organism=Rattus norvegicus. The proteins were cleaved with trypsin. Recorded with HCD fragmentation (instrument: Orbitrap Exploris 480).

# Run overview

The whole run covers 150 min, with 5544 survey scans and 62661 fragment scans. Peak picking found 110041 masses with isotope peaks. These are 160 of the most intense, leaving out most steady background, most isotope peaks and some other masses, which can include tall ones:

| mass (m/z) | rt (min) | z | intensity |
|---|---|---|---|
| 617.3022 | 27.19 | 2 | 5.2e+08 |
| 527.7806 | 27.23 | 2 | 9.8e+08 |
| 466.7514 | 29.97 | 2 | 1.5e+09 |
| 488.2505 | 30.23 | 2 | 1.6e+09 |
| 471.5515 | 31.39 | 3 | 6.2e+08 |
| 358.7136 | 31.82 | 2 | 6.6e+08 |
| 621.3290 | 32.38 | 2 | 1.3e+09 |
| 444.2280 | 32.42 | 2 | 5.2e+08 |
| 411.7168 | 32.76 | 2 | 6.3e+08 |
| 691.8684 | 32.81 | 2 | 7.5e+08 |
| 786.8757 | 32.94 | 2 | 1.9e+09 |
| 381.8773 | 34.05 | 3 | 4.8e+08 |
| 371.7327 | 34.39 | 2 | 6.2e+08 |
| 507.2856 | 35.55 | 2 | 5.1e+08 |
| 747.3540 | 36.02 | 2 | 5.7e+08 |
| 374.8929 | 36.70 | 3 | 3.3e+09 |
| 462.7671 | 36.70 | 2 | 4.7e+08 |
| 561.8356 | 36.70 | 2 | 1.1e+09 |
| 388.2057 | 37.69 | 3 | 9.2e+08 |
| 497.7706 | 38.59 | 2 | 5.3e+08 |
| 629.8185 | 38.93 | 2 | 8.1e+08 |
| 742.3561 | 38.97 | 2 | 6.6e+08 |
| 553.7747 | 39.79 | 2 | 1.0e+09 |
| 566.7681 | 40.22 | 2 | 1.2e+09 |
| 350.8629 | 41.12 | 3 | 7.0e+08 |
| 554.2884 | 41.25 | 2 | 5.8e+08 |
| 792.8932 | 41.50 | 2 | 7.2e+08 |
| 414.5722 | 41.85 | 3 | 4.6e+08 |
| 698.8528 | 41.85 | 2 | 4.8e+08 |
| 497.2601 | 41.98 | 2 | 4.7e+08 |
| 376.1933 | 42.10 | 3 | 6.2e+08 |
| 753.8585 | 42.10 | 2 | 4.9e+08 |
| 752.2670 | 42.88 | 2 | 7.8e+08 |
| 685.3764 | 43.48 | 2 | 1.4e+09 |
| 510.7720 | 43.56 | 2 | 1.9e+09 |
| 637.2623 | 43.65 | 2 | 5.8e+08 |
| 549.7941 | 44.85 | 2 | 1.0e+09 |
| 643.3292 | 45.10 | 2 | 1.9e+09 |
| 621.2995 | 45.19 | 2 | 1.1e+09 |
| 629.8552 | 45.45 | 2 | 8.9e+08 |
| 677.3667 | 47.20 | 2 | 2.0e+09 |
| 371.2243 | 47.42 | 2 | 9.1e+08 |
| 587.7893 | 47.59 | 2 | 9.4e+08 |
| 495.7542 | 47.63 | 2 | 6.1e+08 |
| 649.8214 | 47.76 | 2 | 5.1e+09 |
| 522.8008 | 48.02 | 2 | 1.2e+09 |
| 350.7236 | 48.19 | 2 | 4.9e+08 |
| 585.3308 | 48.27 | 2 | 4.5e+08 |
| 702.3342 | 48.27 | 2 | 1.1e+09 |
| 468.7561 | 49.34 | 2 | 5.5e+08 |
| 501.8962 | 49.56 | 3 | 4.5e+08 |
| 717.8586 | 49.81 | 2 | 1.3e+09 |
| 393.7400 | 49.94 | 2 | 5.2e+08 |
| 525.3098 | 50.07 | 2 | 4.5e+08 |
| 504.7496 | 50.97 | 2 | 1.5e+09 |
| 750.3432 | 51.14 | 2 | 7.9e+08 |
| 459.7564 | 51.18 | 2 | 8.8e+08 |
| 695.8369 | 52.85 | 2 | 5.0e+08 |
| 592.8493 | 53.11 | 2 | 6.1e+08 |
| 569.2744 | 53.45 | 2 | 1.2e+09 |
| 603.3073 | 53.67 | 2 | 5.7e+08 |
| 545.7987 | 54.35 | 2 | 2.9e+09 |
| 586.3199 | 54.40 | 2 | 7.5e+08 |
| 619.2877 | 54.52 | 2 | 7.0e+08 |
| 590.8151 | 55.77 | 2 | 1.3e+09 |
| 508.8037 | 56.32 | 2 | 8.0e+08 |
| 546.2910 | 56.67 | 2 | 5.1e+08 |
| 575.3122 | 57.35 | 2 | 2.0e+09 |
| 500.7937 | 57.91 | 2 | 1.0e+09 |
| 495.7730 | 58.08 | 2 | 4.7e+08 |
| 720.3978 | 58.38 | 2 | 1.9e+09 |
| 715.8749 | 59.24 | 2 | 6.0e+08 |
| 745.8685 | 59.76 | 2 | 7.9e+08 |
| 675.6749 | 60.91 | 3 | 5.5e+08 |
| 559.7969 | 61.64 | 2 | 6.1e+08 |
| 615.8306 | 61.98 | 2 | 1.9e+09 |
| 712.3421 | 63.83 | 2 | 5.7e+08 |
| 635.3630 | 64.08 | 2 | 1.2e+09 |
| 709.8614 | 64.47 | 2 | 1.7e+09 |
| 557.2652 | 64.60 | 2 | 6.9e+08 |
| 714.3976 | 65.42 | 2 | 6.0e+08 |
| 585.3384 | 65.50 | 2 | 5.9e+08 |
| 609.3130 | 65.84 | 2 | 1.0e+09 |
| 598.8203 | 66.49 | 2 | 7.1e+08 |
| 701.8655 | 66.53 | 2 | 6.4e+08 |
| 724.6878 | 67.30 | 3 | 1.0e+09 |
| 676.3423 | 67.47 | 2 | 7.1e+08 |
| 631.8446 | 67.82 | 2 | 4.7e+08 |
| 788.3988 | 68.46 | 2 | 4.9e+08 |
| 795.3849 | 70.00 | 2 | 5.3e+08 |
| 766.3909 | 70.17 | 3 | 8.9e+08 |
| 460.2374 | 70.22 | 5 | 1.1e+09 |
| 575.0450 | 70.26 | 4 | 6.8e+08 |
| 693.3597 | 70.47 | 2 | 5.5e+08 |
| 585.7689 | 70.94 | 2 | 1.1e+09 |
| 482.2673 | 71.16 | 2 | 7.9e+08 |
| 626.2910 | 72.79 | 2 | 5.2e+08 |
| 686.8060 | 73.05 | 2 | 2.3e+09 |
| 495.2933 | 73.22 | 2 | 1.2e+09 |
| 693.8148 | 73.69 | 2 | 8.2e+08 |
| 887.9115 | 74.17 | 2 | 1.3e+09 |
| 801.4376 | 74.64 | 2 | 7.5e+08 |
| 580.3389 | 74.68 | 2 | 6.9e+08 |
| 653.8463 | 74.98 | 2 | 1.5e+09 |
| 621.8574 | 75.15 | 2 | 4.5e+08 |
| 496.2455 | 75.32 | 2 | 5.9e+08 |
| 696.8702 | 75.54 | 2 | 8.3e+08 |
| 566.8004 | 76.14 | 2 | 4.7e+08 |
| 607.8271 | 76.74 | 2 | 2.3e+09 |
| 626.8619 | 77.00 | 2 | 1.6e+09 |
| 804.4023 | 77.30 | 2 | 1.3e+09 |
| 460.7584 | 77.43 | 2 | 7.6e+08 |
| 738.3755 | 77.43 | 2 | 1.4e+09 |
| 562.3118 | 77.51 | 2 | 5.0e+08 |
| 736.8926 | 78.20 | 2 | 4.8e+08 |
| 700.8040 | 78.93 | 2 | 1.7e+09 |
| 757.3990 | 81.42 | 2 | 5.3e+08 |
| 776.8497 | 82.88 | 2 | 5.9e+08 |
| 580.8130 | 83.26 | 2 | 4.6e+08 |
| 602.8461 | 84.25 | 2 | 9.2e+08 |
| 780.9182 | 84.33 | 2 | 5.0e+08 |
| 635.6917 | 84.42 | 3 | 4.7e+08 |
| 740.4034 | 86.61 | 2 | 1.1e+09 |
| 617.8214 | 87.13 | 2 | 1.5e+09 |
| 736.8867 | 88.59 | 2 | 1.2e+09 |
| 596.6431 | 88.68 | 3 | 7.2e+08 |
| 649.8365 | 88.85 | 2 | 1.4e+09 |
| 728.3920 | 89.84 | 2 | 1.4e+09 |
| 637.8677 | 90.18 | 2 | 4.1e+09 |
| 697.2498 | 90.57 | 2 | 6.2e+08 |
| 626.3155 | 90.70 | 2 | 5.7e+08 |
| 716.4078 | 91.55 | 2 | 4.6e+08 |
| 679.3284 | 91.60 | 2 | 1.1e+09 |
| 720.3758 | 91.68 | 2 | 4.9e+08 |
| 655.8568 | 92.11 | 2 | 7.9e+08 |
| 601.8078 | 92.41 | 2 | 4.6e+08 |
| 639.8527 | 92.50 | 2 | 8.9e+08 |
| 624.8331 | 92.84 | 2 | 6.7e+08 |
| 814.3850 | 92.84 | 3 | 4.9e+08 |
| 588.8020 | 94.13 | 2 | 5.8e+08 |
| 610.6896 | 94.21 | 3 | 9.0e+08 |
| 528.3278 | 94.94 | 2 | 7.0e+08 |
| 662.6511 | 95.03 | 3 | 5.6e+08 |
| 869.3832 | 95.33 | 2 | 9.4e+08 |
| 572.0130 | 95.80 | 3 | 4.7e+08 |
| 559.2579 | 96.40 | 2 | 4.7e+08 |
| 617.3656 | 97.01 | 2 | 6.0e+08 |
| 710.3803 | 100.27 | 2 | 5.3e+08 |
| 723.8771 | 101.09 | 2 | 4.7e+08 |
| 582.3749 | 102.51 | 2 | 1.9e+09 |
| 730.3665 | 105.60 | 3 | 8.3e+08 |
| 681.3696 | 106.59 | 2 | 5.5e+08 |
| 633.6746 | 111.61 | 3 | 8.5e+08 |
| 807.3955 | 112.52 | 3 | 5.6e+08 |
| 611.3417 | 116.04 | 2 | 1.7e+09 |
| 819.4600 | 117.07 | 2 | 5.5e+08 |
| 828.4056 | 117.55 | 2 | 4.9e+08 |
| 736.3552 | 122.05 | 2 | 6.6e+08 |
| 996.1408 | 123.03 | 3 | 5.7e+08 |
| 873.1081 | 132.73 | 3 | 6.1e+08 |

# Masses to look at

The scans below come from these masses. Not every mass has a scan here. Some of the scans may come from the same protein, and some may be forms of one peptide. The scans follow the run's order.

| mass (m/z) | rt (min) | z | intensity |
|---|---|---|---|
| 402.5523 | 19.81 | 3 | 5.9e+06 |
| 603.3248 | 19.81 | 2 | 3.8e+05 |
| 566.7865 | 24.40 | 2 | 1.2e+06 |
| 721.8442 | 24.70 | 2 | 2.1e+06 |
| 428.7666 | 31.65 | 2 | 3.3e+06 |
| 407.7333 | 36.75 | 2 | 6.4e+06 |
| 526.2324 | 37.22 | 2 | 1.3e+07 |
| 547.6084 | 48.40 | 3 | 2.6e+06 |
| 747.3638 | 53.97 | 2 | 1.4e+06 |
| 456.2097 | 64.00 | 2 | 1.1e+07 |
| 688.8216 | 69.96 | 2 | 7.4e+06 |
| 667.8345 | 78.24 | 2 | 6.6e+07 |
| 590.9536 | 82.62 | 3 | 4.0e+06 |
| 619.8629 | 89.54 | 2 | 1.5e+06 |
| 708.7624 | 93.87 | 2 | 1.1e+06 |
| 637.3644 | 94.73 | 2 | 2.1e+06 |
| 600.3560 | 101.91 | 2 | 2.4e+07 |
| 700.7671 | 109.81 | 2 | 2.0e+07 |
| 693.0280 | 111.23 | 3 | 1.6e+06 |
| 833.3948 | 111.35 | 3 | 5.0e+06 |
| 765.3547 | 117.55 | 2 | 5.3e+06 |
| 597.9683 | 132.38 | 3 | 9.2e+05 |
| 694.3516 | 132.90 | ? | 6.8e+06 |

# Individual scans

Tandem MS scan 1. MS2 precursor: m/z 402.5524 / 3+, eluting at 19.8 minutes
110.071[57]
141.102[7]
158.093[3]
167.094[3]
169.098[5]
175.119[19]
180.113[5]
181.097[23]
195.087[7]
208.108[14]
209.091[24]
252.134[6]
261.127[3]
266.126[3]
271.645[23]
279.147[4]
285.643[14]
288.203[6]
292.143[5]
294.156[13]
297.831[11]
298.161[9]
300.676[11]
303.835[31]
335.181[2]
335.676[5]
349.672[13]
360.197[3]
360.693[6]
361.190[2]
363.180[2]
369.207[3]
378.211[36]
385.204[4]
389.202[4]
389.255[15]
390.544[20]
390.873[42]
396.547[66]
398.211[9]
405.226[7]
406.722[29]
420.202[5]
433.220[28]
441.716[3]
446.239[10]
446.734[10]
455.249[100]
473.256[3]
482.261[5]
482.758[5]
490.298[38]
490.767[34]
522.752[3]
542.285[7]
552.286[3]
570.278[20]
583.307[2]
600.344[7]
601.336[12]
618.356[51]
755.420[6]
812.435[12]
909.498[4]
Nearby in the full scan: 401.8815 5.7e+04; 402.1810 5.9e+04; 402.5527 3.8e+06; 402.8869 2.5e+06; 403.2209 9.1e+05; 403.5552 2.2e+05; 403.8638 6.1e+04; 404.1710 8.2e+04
Call: QPAPGHQTTLR, probability 0.99
Peak labels:
110.071 immonium H
141.102 int. PA-CO
158.093 y1-NH3
167.094 int. GH-CO
169.098 int. PA
175.119 y1
195.087 int. GH
208.108 b2-H2O
209.091 b2-NH3
266.126 int. HQ
279.147 b3-H2O
285.643 b6-H2O²⁺
288.203 y2
292.143 int. PGH
300.676 y5-H2O²⁺
303.835 y8³⁺
349.672 b7-H2O²⁺
363.180 int. APGH
369.207 y6-H2O²⁺
378.211 y6²⁺
389.255 y3
396.547 precursor-H2O³⁺
398.211 y7-NH3²⁺
406.722 y7²⁺
420.202 int. PGHQ
433.220 b5-H2O
446.239 y8-H2O²⁺
446.734 y8-NH3²⁺
455.249 y8²⁺
490.298 y4
490.767 y9²⁺
570.278 b6-H2O
600.344 y5-H2O
601.336 y5-NH3
618.356 y5
755.420 y6
812.435 y7
909.498 y8

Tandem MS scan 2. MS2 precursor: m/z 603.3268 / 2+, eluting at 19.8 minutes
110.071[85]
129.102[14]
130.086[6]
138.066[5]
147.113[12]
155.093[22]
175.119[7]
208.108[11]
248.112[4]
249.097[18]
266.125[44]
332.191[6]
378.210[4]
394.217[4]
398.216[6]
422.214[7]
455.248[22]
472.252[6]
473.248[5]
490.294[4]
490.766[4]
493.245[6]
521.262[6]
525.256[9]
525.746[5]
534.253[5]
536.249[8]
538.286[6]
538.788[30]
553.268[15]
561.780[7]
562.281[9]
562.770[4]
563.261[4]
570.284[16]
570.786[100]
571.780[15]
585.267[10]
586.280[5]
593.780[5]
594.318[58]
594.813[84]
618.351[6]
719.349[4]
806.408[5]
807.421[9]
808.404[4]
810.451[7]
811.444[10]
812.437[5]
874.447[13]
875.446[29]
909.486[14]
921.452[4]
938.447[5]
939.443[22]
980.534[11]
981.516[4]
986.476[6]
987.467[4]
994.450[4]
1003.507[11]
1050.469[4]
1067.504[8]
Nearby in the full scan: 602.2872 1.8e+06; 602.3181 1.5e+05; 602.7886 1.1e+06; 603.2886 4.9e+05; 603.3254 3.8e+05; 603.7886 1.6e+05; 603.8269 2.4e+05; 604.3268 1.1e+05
The same neutral mass as scan 1, at another charge and at about the same time. Recurring here: scan 1's y1, y4, y5, y6²⁺, y7, y8, y8²⁺ and y9²⁺.
Call: QPAPGHQTTLR, probability 0.99
Peak labels:
110.071 immonium H
175.119 y1
208.108 b2-H2O
378.210 y6²⁺
398.216 y7-NH3²⁺
455.248 y8²⁺
490.294 y4
490.766 y9²⁺
570.284 b6-H2O
594.318 precursor-H2O²⁺
594.813 precursor-NH3²⁺
618.351 y5
812.437 y7
909.486 y8
980.534 y9

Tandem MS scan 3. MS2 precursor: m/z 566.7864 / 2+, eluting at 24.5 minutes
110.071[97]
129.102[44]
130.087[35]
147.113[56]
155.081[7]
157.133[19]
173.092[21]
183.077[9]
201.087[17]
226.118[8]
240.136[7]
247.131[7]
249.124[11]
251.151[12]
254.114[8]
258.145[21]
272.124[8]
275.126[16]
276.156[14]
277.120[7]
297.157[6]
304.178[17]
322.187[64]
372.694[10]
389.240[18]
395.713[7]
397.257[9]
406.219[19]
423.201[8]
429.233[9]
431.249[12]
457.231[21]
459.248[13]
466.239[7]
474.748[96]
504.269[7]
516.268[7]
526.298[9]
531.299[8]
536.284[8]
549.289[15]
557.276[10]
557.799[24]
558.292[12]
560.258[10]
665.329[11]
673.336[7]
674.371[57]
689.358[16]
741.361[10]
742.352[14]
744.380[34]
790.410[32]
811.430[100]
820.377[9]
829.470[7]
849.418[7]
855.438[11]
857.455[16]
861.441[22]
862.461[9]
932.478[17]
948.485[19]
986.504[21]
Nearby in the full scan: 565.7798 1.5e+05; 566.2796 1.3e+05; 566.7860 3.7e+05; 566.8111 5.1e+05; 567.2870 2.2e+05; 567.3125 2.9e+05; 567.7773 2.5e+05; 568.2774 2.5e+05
Call: EAAATYEHIK, probability 0.99
Peak labels:
110.071 immonium H
129.102 y1-H2O
130.087 y1-NH3
147.113 y1
173.092 a2
183.077 b2-H2O
201.087 b2
254.114 b3-H2O
272.124 b3
395.713 y6²⁺
397.257 y3
526.298 y4
689.358 y5
790.410 y6
861.441 y7
932.478 y8
986.504 y9-NH3

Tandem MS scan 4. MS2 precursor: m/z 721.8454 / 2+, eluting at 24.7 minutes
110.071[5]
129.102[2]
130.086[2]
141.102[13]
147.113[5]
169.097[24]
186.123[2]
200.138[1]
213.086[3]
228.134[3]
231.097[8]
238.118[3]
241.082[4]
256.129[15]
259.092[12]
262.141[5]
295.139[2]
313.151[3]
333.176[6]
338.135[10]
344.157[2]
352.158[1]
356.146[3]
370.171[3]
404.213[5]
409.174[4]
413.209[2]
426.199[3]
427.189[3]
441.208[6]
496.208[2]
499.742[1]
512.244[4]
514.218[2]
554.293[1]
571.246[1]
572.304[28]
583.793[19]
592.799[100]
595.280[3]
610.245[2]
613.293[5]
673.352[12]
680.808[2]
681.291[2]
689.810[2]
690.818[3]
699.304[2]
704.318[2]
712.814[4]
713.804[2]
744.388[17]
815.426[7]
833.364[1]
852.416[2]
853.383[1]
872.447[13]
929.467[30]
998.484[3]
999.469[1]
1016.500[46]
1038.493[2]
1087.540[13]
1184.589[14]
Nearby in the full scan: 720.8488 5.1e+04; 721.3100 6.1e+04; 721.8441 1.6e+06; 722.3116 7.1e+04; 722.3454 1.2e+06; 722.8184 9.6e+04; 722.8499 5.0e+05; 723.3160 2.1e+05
Call: EEPASGGAATPAAADK, probability 0.99
Peak labels:
129.102 y1-H2O
130.086 y1-NH3
141.102 int. PA-CO
147.113 y1
169.097 int. PA
231.097 a2
238.118 int. PAS-H2O
241.082 b2-H2O
256.129 int. PAS
259.092 b2
262.141 y2
313.151 int. PASG
333.176 y3
338.135 b3-H2O
356.146 b3
370.171 int. PASGG
404.213 y4
409.174 b4-H2O
426.199 int. PAAAD
441.208 int. PASGGA
496.208 b5-H2O
514.218 b5
554.293 y6-H2O
572.304 y6
583.793 y14-H2O²⁺
592.799 y14²⁺
610.245 b7-H2O
673.352 y7
681.291 b8-H2O
744.388 y8
815.426 y9
872.447 y10
929.467 y11
998.484 y12-H2O
999.469 y12-NH3
1016.500 y12
1087.540 y13
1184.589 y14

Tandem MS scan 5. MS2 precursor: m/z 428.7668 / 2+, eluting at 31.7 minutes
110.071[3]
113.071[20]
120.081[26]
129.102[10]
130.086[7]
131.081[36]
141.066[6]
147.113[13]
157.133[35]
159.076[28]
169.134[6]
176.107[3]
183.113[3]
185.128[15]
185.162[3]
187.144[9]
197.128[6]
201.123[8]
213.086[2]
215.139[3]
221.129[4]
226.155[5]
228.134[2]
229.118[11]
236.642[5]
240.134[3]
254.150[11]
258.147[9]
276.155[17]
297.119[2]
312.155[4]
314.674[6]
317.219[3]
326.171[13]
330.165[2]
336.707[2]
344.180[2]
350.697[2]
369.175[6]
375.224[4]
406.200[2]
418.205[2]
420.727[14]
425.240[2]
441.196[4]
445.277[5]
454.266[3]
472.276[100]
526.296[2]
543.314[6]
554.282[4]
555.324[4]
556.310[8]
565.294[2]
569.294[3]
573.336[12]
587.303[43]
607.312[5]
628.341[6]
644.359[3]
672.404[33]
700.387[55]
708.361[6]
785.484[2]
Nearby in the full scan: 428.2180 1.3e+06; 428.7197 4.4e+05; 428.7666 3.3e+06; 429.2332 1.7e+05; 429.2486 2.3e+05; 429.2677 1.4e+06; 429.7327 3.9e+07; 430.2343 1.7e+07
Call: ALVQQGLK, probability 0.99
Peak labels:
129.102 y1-H2O
130.086 y1-NH3
147.113 y1
157.133 a2
185.128 b2
317.219 y3
336.707 y6²⁺
445.277 y4
556.310 y5-NH3
573.336 y5
672.404 y6
785.484 y7
Apparently also in the isolation window: GTLDPVEK, 2+, precursor 429.73. Ions: b2 159.076, y2 276.155, y3 375.224, y4 472.276, y5 587.303, y6 700.387

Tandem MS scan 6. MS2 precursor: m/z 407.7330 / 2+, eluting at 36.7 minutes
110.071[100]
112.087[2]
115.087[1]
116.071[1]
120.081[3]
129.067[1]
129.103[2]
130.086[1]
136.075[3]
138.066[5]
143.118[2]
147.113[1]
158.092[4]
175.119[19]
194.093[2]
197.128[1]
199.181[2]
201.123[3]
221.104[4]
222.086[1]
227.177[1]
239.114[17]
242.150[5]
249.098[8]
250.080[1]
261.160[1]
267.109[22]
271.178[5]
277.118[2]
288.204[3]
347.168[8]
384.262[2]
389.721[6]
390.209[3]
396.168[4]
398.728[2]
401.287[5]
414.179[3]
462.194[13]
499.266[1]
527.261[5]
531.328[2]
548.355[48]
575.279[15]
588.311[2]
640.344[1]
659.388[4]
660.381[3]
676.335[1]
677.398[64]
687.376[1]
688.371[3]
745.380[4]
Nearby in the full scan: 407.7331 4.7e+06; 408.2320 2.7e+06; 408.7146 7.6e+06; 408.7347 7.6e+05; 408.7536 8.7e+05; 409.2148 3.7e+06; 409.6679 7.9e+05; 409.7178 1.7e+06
Call: no confident match

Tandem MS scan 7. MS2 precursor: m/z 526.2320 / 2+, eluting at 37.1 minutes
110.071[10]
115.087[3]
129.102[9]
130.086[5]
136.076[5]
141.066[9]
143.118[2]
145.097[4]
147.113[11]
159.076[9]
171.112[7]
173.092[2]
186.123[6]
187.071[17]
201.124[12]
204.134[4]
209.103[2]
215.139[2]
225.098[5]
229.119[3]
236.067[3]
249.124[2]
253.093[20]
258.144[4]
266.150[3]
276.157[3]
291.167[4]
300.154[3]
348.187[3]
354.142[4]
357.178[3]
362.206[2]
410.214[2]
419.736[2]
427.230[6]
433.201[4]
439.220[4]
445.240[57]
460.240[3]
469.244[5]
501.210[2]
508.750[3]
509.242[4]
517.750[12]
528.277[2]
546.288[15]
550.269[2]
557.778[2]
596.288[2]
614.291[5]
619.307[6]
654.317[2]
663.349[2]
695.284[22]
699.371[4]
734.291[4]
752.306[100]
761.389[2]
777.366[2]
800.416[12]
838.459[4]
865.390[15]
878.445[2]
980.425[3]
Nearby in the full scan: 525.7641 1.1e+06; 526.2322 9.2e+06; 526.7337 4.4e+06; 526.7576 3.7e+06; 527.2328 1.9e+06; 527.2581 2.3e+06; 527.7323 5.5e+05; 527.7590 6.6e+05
Call: ADIGC[Methylthio]TPGSGK, probability 0.99
Peak labels:
129.102 y1-H2O
130.086 y1-NH3
143.118 int. IG-CO
147.113 y1
159.076 a2
171.112 int. IG
186.123 y2-H2O
187.071 b2
201.124 int. DI-CO
204.134 y2
229.119 int. DI
291.167 y3
300.154 b3
348.187 y4
357.178 b4
427.230 y5-H2O
433.201 y9²⁺
445.240 y5
528.277 y6-H2O
546.288 y6
695.284 y7
734.291 y8-H2O
752.306 y8
865.390 y9
980.425 y10

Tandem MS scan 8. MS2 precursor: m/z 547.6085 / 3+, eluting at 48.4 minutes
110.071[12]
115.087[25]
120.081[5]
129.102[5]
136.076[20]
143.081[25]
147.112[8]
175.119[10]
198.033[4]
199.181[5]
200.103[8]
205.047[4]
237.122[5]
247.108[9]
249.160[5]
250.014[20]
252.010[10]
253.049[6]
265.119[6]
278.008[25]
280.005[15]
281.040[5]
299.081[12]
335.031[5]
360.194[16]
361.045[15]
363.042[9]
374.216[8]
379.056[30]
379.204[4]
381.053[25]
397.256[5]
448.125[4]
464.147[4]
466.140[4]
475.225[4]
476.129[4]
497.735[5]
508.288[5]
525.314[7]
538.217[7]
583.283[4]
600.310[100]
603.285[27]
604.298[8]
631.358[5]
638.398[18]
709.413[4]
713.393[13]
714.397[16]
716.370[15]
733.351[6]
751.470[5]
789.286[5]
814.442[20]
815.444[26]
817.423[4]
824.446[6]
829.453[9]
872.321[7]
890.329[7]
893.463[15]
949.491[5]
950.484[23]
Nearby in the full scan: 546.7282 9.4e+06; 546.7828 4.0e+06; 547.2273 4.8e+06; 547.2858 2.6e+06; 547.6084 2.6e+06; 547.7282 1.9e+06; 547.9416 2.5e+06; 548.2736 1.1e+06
Call: C[Methylthio]MVHSAGGTLIQHLK, probability 0.90
Peak labels:
110.071 immonium H
129.102 y1-H2O
147.112 y1
253.049 a2
281.040 b2
397.256 y3
508.288 y4-NH3
525.314 y4
631.358 y12²⁺
638.398 y5
789.286 b8
872.321 b9-H2O
890.329 b9

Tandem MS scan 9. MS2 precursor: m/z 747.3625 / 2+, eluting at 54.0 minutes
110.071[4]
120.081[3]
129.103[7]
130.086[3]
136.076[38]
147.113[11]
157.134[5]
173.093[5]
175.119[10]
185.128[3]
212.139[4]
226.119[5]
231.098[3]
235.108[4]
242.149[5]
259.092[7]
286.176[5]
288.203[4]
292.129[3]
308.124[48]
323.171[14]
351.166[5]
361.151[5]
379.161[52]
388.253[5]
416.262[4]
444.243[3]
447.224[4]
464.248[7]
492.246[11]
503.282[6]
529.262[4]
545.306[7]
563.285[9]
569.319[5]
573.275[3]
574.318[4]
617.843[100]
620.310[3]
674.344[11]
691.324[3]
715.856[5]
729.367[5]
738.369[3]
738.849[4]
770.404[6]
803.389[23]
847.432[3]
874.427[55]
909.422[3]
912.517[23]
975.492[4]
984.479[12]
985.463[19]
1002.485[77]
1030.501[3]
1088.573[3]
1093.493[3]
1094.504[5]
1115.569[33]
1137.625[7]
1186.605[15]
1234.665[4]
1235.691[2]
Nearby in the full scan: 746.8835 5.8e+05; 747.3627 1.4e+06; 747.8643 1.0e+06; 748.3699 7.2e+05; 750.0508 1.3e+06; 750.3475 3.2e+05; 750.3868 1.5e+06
Call: SGYAIQAEEEQLR, probability 0.99
Peak labels:
136.076 immonium Y
157.134 int. AI-CO
175.119 y1
185.128 int. AI
231.098 int. EE-CO
235.108 int. YA
242.149 int. IQ
259.092 int. EE
288.203 y2
292.129 int. GYA
308.124 b3
351.166 a4
361.151 b4-H2O
379.161 b4
416.262 y3
464.248 a5
492.246 b5
545.306 y4
674.344 y5
738.849 precursor-NH3²⁺
803.389 y6
874.427 y7
984.479 y8-H2O
985.463 y8-NH3
1002.485 y8
1115.569 y9
1186.605 y10

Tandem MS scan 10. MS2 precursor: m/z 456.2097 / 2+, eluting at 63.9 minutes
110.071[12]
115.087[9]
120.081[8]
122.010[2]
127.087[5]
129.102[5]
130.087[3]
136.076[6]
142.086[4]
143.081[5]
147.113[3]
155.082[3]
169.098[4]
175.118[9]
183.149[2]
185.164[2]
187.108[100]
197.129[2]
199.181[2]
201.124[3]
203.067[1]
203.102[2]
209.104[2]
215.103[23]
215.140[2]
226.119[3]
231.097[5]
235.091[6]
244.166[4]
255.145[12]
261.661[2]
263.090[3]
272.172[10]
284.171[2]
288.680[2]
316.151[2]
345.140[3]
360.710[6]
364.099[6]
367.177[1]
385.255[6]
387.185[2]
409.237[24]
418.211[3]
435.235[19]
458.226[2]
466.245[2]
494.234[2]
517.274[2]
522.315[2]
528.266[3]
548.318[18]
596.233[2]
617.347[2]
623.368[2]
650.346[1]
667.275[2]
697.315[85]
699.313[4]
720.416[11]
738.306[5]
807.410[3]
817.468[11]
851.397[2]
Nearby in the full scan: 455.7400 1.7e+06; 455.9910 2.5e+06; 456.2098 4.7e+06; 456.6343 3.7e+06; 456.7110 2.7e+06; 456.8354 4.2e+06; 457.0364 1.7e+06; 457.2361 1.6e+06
Call: DVC[Methylthio]LYPR, probability 0.99
Peak labels:
136.076 immonium Y
175.118 y1
187.108 a2
215.103 b2
235.091 int. C[Methylthio]L-CO
255.145 y2-NH3
263.090 int. C[Methylthio]L
272.172 y2
364.099 b3
418.211 y3-NH3
435.235 y3
548.318 y4
697.315 y5

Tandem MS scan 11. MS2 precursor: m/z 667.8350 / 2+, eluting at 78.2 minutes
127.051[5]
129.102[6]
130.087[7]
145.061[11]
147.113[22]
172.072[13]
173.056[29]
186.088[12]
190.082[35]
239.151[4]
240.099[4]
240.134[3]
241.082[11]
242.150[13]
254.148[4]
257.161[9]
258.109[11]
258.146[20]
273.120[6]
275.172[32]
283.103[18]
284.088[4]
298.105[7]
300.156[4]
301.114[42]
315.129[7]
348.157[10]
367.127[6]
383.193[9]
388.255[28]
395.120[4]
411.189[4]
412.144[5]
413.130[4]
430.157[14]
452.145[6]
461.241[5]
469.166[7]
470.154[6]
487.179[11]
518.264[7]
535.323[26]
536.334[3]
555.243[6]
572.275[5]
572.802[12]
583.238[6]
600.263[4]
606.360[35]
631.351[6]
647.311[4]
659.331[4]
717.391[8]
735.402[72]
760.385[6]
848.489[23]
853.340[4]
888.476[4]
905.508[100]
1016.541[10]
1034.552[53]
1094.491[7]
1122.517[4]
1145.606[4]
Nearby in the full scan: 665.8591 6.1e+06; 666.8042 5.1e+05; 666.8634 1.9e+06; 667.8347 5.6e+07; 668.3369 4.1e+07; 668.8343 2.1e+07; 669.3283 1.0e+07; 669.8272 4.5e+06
Call: DGQEGIEAFIQK, probability 0.99
Peak labels:
129.102 y1-H2O
130.087 y1-NH3
145.061 a2
147.113 y1
173.056 b2
186.088 int. GQ
240.099 int. QE-H2O
242.150 int. IQ
257.161 y2-H2O
258.109 int. QE
258.146 y2-NH3
273.120 a3
275.172 y2
283.103 b3-H2O
284.088 b3-NH3
300.156 int. EGI
301.114 b3
315.129 int. GQE
348.157 int. EAF
388.255 y3
412.144 b4-H2O
413.130 b4-NH3
430.157 b4
461.241 int. IEAF
469.166 b5-H2O
470.154 b5-NH3
487.179 b5
535.323 y4
572.802 y10-H2O²⁺
583.238 b6-NH3
600.263 b6
606.360 y5
717.391 y6-H2O
735.402 y6
848.489 y7
888.476 y8-NH3
905.508 y8
1016.541 y9-H2O
1034.552 y9

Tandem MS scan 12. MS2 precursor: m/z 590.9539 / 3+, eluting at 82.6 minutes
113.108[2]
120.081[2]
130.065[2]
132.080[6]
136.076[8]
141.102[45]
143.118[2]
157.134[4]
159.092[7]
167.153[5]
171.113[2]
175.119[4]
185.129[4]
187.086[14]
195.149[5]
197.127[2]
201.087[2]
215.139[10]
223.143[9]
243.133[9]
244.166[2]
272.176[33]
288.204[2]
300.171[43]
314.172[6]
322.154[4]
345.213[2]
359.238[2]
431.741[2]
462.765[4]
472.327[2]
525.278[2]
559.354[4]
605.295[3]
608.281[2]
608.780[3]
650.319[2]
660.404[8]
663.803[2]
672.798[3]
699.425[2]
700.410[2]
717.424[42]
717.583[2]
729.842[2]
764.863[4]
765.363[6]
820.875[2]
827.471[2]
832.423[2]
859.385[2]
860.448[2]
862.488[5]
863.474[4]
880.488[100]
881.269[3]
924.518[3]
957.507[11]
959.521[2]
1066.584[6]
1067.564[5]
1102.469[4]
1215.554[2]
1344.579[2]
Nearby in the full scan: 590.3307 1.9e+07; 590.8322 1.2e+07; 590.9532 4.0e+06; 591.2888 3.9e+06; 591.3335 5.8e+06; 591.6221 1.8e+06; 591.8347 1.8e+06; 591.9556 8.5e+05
Call: LEALELNEC[Methylthio]IDHTPK, probability 0.90
Peak labels:
215.139 a2
243.133 b2
244.166 y2
314.172 b3
345.213 y3
608.281 y10²⁺
608.780 y10²⁺ M+1
663.803 y11-H2O²⁺
672.798 y11²⁺
764.863 y13²⁺
765.363 y13²⁺ M+1
820.875 y14-NH3²⁺
859.385 y7
1102.469 y9
1215.554 y10
1344.579 y11

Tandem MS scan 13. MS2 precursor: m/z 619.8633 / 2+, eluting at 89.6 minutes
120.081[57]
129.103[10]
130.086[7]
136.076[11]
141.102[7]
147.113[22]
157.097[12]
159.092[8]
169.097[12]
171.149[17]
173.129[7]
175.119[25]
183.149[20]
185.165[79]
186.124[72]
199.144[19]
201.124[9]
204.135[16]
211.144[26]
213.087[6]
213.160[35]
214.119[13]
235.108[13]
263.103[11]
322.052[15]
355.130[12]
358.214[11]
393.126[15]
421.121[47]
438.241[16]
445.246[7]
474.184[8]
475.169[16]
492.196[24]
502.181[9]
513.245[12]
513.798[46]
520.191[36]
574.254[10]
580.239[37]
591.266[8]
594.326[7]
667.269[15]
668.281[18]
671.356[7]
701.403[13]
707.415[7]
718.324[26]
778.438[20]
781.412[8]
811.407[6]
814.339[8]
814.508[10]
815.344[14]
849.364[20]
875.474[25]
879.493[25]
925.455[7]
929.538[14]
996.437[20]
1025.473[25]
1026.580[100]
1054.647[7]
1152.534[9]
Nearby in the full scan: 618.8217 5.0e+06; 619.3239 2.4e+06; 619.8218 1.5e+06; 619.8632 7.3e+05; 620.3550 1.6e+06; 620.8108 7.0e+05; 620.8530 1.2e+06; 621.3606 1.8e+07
Call: VLFTALNYGLK, probability 0.98
Peak labels:
120.081 immonium F
129.103 y1-H2O
130.086 y1-NH3
136.076 immonium Y
147.113 y1
185.165 a2
213.160 b2
594.326 y5
707.415 y6
879.493 y8

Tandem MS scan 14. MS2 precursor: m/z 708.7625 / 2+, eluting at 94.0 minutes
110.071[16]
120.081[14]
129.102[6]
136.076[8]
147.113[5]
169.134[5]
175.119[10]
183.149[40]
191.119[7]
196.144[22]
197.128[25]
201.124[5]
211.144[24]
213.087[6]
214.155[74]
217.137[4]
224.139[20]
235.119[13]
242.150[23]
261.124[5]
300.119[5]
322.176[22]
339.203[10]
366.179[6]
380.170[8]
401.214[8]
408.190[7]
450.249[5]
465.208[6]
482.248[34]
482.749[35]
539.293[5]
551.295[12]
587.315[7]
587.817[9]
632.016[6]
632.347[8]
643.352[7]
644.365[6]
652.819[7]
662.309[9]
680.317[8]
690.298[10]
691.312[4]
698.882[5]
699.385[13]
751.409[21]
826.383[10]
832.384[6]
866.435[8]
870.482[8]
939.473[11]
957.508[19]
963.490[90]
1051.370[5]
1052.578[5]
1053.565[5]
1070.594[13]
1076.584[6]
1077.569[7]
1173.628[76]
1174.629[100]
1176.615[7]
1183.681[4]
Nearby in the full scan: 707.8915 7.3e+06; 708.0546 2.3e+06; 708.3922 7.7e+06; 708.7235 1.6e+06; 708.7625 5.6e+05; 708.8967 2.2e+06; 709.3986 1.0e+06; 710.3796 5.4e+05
Call: AFM[Oxidation]DC[Methylthio]C[Methylthio]NYITK, probability 0.60
Peak labels:
120.081 immonium F
129.102 y1-H2O
136.076 immonium Y
147.113 y1
191.119 a2
1051.370 y8

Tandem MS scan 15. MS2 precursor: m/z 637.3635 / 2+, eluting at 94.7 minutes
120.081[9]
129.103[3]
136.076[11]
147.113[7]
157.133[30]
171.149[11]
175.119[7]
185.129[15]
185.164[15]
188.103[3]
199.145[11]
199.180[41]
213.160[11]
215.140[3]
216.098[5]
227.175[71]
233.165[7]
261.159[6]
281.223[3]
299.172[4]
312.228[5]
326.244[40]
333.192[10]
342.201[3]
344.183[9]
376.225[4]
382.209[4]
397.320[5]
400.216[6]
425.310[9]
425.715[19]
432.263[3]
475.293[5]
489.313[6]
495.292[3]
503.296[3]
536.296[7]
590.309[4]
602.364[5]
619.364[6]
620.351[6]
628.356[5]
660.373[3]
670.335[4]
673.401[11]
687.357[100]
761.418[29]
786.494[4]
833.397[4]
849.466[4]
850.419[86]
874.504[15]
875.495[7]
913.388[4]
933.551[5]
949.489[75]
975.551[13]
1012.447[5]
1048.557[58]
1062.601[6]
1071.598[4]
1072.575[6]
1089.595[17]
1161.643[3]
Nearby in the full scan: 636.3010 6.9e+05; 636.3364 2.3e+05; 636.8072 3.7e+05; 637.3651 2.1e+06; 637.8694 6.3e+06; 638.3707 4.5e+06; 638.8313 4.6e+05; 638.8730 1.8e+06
Call: ALNTITDLVWK, probability 0.99
Peak labels:
129.103 y1-H2O
147.113 y1
157.133 a2
185.129 b2
299.172 b3
333.192 y2
382.209 b4-H2O
400.216 b4
432.263 y3
495.292 b5-H2O
536.296 y9-H2O²⁺
628.356 precursor-H2O²⁺
660.373 y5
761.418 y6
874.504 y7
975.551 y8
1072.575 y9-NH3
1089.595 y9

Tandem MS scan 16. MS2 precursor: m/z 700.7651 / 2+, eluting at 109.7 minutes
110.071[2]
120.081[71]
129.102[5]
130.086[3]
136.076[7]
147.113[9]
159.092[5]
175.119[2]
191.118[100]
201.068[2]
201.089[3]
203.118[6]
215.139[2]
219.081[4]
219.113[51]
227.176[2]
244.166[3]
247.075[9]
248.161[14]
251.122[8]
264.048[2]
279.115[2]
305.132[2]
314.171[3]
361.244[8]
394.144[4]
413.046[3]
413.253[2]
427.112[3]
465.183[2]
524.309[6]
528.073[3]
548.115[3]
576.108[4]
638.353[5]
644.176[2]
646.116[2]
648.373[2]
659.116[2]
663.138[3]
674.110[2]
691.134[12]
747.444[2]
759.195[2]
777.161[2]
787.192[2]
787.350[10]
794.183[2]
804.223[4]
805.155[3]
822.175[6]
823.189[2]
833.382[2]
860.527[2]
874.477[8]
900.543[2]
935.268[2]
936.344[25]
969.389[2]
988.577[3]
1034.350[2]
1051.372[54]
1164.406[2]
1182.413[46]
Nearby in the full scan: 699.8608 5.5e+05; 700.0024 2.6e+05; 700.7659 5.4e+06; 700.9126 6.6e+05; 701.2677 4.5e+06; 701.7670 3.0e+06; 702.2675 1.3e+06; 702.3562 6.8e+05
Call: AFMDC[Methylthio]C[Methylthio]NYITK, probability 0.99
Peak labels:
120.081 immonium F
129.102 y1-H2O
130.086 y1-NH3
136.076 immonium Y
147.113 y1
191.118 a2
215.139 int. IT
219.081 int. MD-CO
219.113 b2
247.075 int. MD
248.161 y2
251.122 int. FM-CO
264.048 int. C[Methylthio]N
279.115 int. FM
361.244 y3
394.144 int. FMD
413.046 int. C[Methylthio]C[Methylthio]N
427.112 int. C[Methylthio]NY
465.183 b4
524.309 y4
528.073 int. DC[Methylthio]C[Methylthio]N
576.108 int. C[Methylthio]C[Methylthio]NY
638.353 y5
787.350 y6
936.344 y7
1034.350 y8-NH3
1051.372 y8
1164.406 y9-H2O
1182.413 y9

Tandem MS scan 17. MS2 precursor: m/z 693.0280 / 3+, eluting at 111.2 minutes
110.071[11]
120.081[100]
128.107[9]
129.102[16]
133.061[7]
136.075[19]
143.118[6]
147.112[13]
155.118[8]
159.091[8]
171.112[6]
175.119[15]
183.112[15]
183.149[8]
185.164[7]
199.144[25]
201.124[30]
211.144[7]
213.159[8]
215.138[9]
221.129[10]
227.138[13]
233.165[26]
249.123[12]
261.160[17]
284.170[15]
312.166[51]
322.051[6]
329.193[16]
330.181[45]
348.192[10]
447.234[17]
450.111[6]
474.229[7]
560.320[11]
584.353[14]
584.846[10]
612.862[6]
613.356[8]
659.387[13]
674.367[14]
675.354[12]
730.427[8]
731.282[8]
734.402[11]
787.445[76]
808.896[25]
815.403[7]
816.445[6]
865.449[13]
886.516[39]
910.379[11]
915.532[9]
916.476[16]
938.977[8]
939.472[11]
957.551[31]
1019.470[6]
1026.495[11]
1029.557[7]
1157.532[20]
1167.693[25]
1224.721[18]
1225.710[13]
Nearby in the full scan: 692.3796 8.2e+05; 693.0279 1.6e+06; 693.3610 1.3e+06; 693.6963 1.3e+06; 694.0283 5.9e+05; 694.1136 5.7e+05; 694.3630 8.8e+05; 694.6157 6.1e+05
Call: VTFLC[Methylthio]GDAGPLAVGAVIYHK, probability 0.99
Peak labels:
110.071 immonium H
120.081 immonium F
129.102 y1-H2O
136.075 immonium Y
143.118 int. AV-CO
147.112 y1
171.112 int. AV
183.112 b2-H2O
183.149 int. PL-CO
185.164 int. VI-CO
201.124 b2
211.144 int. PL
213.159 int. VI
221.129 int. TF-CO
233.165 int. FL-CO
249.123 int. TF
261.160 int. FL
284.170 y2
322.051 int. C[Methylthio]GD
330.181 b3-H2O
348.192 b3
447.234 y3
560.320 y4
584.353 y11²⁺
612.862 y12²⁺
659.387 y5
730.427 y6
734.402 y15²⁺
787.445 y7
808.896 y16²⁺
865.449 y17²⁺
886.516 y8
910.379 b9
938.977 y18²⁺
939.472 y18²⁺ M+1
957.551 y9
1167.693 y11
1224.721 y12

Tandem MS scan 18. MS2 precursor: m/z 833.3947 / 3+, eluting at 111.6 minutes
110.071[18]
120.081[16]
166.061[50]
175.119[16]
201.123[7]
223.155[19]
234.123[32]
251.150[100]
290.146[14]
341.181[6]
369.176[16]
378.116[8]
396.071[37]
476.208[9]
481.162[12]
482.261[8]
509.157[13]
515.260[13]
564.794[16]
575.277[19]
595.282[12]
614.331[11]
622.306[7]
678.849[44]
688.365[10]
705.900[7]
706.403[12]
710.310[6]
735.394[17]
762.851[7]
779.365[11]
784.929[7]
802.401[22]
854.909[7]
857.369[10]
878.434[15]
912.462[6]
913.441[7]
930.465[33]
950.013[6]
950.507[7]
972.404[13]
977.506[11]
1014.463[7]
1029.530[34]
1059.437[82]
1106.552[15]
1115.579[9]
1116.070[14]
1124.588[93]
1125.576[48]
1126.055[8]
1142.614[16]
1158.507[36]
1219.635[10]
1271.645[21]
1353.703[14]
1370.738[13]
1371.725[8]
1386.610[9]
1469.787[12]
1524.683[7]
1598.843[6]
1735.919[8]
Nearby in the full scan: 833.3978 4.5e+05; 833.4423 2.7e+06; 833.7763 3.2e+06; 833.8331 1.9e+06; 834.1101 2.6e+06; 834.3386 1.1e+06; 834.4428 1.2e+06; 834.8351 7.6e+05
Call: AAVGTAC[Methylthio]GLALGNYDDLYHWSVR, probability 0.60
Peak labels:
110.071 immonium H
175.119 y1
762.851 y12²⁺
854.909 y14²⁺
1014.463 y17²⁺
1524.683 y12
Apparently also in the isolation window: MC[Methylthio]DLVSDFDGFSER, 2+, precursor 833.83. Ions: b3 396.071, b4 509.157, y5 595.282, y6 710.310, y8 972.404, y9 1059.437, y10 1158.507, y12 1386.610

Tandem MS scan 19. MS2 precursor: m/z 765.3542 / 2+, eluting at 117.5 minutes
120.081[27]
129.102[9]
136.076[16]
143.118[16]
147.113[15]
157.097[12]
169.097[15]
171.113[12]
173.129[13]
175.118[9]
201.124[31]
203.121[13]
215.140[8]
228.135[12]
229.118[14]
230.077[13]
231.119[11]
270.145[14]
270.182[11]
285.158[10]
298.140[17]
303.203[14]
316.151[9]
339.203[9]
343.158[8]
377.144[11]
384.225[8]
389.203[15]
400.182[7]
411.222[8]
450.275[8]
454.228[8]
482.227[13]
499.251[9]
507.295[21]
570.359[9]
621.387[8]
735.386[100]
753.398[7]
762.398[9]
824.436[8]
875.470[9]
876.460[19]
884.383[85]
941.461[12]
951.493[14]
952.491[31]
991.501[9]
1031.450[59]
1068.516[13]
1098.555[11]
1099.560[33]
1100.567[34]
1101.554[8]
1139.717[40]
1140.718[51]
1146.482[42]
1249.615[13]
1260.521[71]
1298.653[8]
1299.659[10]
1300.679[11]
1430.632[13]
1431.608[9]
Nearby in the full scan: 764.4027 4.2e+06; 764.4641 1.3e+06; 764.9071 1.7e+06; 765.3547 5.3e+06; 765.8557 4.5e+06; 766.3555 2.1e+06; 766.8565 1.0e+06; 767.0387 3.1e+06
Call: VGINDFC[Methylthio]PMGFGVK, probability 0.99
Peak labels:
120.081 immonium F
129.102 a2
143.118 int. GI-CO
147.113 y1
157.097 b2
171.113 int. GI
228.135 int. IN
230.077 int. ND
270.182 b3
285.158 int. GIN
303.203 y3
377.144 int. NDF
384.225 b4
400.182 int. GIND
450.275 y4
482.227 b5-NH3
499.251 b5
507.295 y5
735.386 y7
884.383 y8
1031.450 y9
1146.482 y10
1260.521 y11
1430.632 y13

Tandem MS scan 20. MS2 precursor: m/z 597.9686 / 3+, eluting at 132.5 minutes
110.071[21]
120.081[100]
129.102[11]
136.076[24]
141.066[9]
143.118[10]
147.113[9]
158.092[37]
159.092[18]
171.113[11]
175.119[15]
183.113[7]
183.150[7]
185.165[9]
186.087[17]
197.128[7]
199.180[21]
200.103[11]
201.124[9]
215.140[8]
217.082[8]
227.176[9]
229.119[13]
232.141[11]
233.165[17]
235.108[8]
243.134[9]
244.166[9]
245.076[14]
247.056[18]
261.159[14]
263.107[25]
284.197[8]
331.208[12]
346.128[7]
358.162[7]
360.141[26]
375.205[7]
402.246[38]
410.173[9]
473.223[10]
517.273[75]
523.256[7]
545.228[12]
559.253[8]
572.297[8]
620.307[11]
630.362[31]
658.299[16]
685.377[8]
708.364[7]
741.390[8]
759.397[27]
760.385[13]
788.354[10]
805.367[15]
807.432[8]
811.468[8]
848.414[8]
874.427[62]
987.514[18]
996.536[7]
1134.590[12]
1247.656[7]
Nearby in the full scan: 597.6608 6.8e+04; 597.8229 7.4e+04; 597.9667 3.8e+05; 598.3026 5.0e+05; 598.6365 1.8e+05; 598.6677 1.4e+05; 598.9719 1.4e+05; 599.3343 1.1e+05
Call: NAPC[Methylthio]ILFIDEIDAVGR, probability 0.99
Peak labels:
120.081 immonium F
143.118 int. AV-CO
158.092 a2
171.113 int. AV
175.119 y1
186.087 b2
199.180 int. IL-CO
201.124 int. ID-CO
215.140 int. EI-CO
217.082 int. DE-CO
227.176 int. IL
229.119 int. ID
232.141 y2
233.165 int. LF-CO
243.134 int. EI
245.076 int. DE
247.056 int. PC[Methylthio]
261.159 int. LF
331.208 y3
358.162 int. IDE
360.141 int. PC[Methylthio]I
402.246 y4
473.223 int. PC[Methylthio]IL
517.273 y5
545.228 b5
630.362 y6
658.299 b6
741.390 y7-H2O
759.397 y7
788.354 b7-NH3
805.367 b7
874.427 y8
987.514 y9
1134.590 y10
1247.656 y11

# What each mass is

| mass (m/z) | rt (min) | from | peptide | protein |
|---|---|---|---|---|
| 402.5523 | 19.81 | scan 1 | QPAPGHQTTLR | C3 |
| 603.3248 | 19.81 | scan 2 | QPAPGHQTTLR | C3 |
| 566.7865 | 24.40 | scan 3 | EAAATYEHIK | Dhrs11 |
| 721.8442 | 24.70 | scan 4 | EEPASGGAATPAAADK | Marcks |
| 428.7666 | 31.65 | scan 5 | ALVQQGLK | Dhrs11 |
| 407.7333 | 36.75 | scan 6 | unlabelled | - |
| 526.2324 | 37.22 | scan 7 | ADIGC[Methylthio]TPGSGK | C3 |
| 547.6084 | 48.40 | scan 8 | C[Methylthio]MVHSAGGTLIQHLK | Aacs |
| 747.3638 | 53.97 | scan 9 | SGYAIQAEEEQLR | Nup54 |
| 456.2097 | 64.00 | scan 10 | DVC[Methylthio]LYPR | Nars1 |
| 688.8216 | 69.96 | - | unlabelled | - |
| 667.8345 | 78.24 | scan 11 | DGQEGIEAFIQK | Echdc3 |
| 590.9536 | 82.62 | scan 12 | LEALELNEC[Methylthio]IDHTPK | Gsto1 |
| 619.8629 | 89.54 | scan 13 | VLFTALNYGLK | Smpd1 |
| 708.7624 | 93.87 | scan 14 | AFM[Oxidation]DC[Methylthio]C[Methylthio]NYITK (uncertain) | C3, if the peptide is right |
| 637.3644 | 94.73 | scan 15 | ALNTITDLVWK | Smpd1 |
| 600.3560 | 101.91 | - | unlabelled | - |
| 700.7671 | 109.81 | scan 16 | AFMDC[Methylthio]C[Methylthio]NYITK | C3 |
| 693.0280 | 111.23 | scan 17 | VTFLC[Methylthio]GDAGPLAVGAVIYHK | Lancl2 |
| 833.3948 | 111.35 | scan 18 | AAVGTAC[Methylthio]GLALGNYDDLYHWSVR (uncertain) | Aacs, if the peptide is right |
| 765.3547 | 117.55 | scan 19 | VGINDFC[Methylthio]PMGFGVK | Bgn |
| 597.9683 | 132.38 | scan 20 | NAPC[Methylthio]ILFIDEIDAVGR | Afg3l2 |
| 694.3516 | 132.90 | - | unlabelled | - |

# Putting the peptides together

- Scans 1, 2, 7 and 16: 3 peptides of Complement C3 (C3, P01026). These scans cover residues 573-583, 622-632 and 723-733 of its 1663 residues. Scan 14 may belong here too.
- Scans 3 and 5: 2 peptides of Dehydrogenase/reductase SDR family member 11 (Dhrs11, G3V978). These scans cover residues 100-107 and 286-295 of its 330 residues.
- Scans 13 and 15: 2 peptides of Sphingomyelin phosphodiesterase (Smpd1, Q5XIA6). These scans cover residues 92-102 and 293-303 of its 627 residues.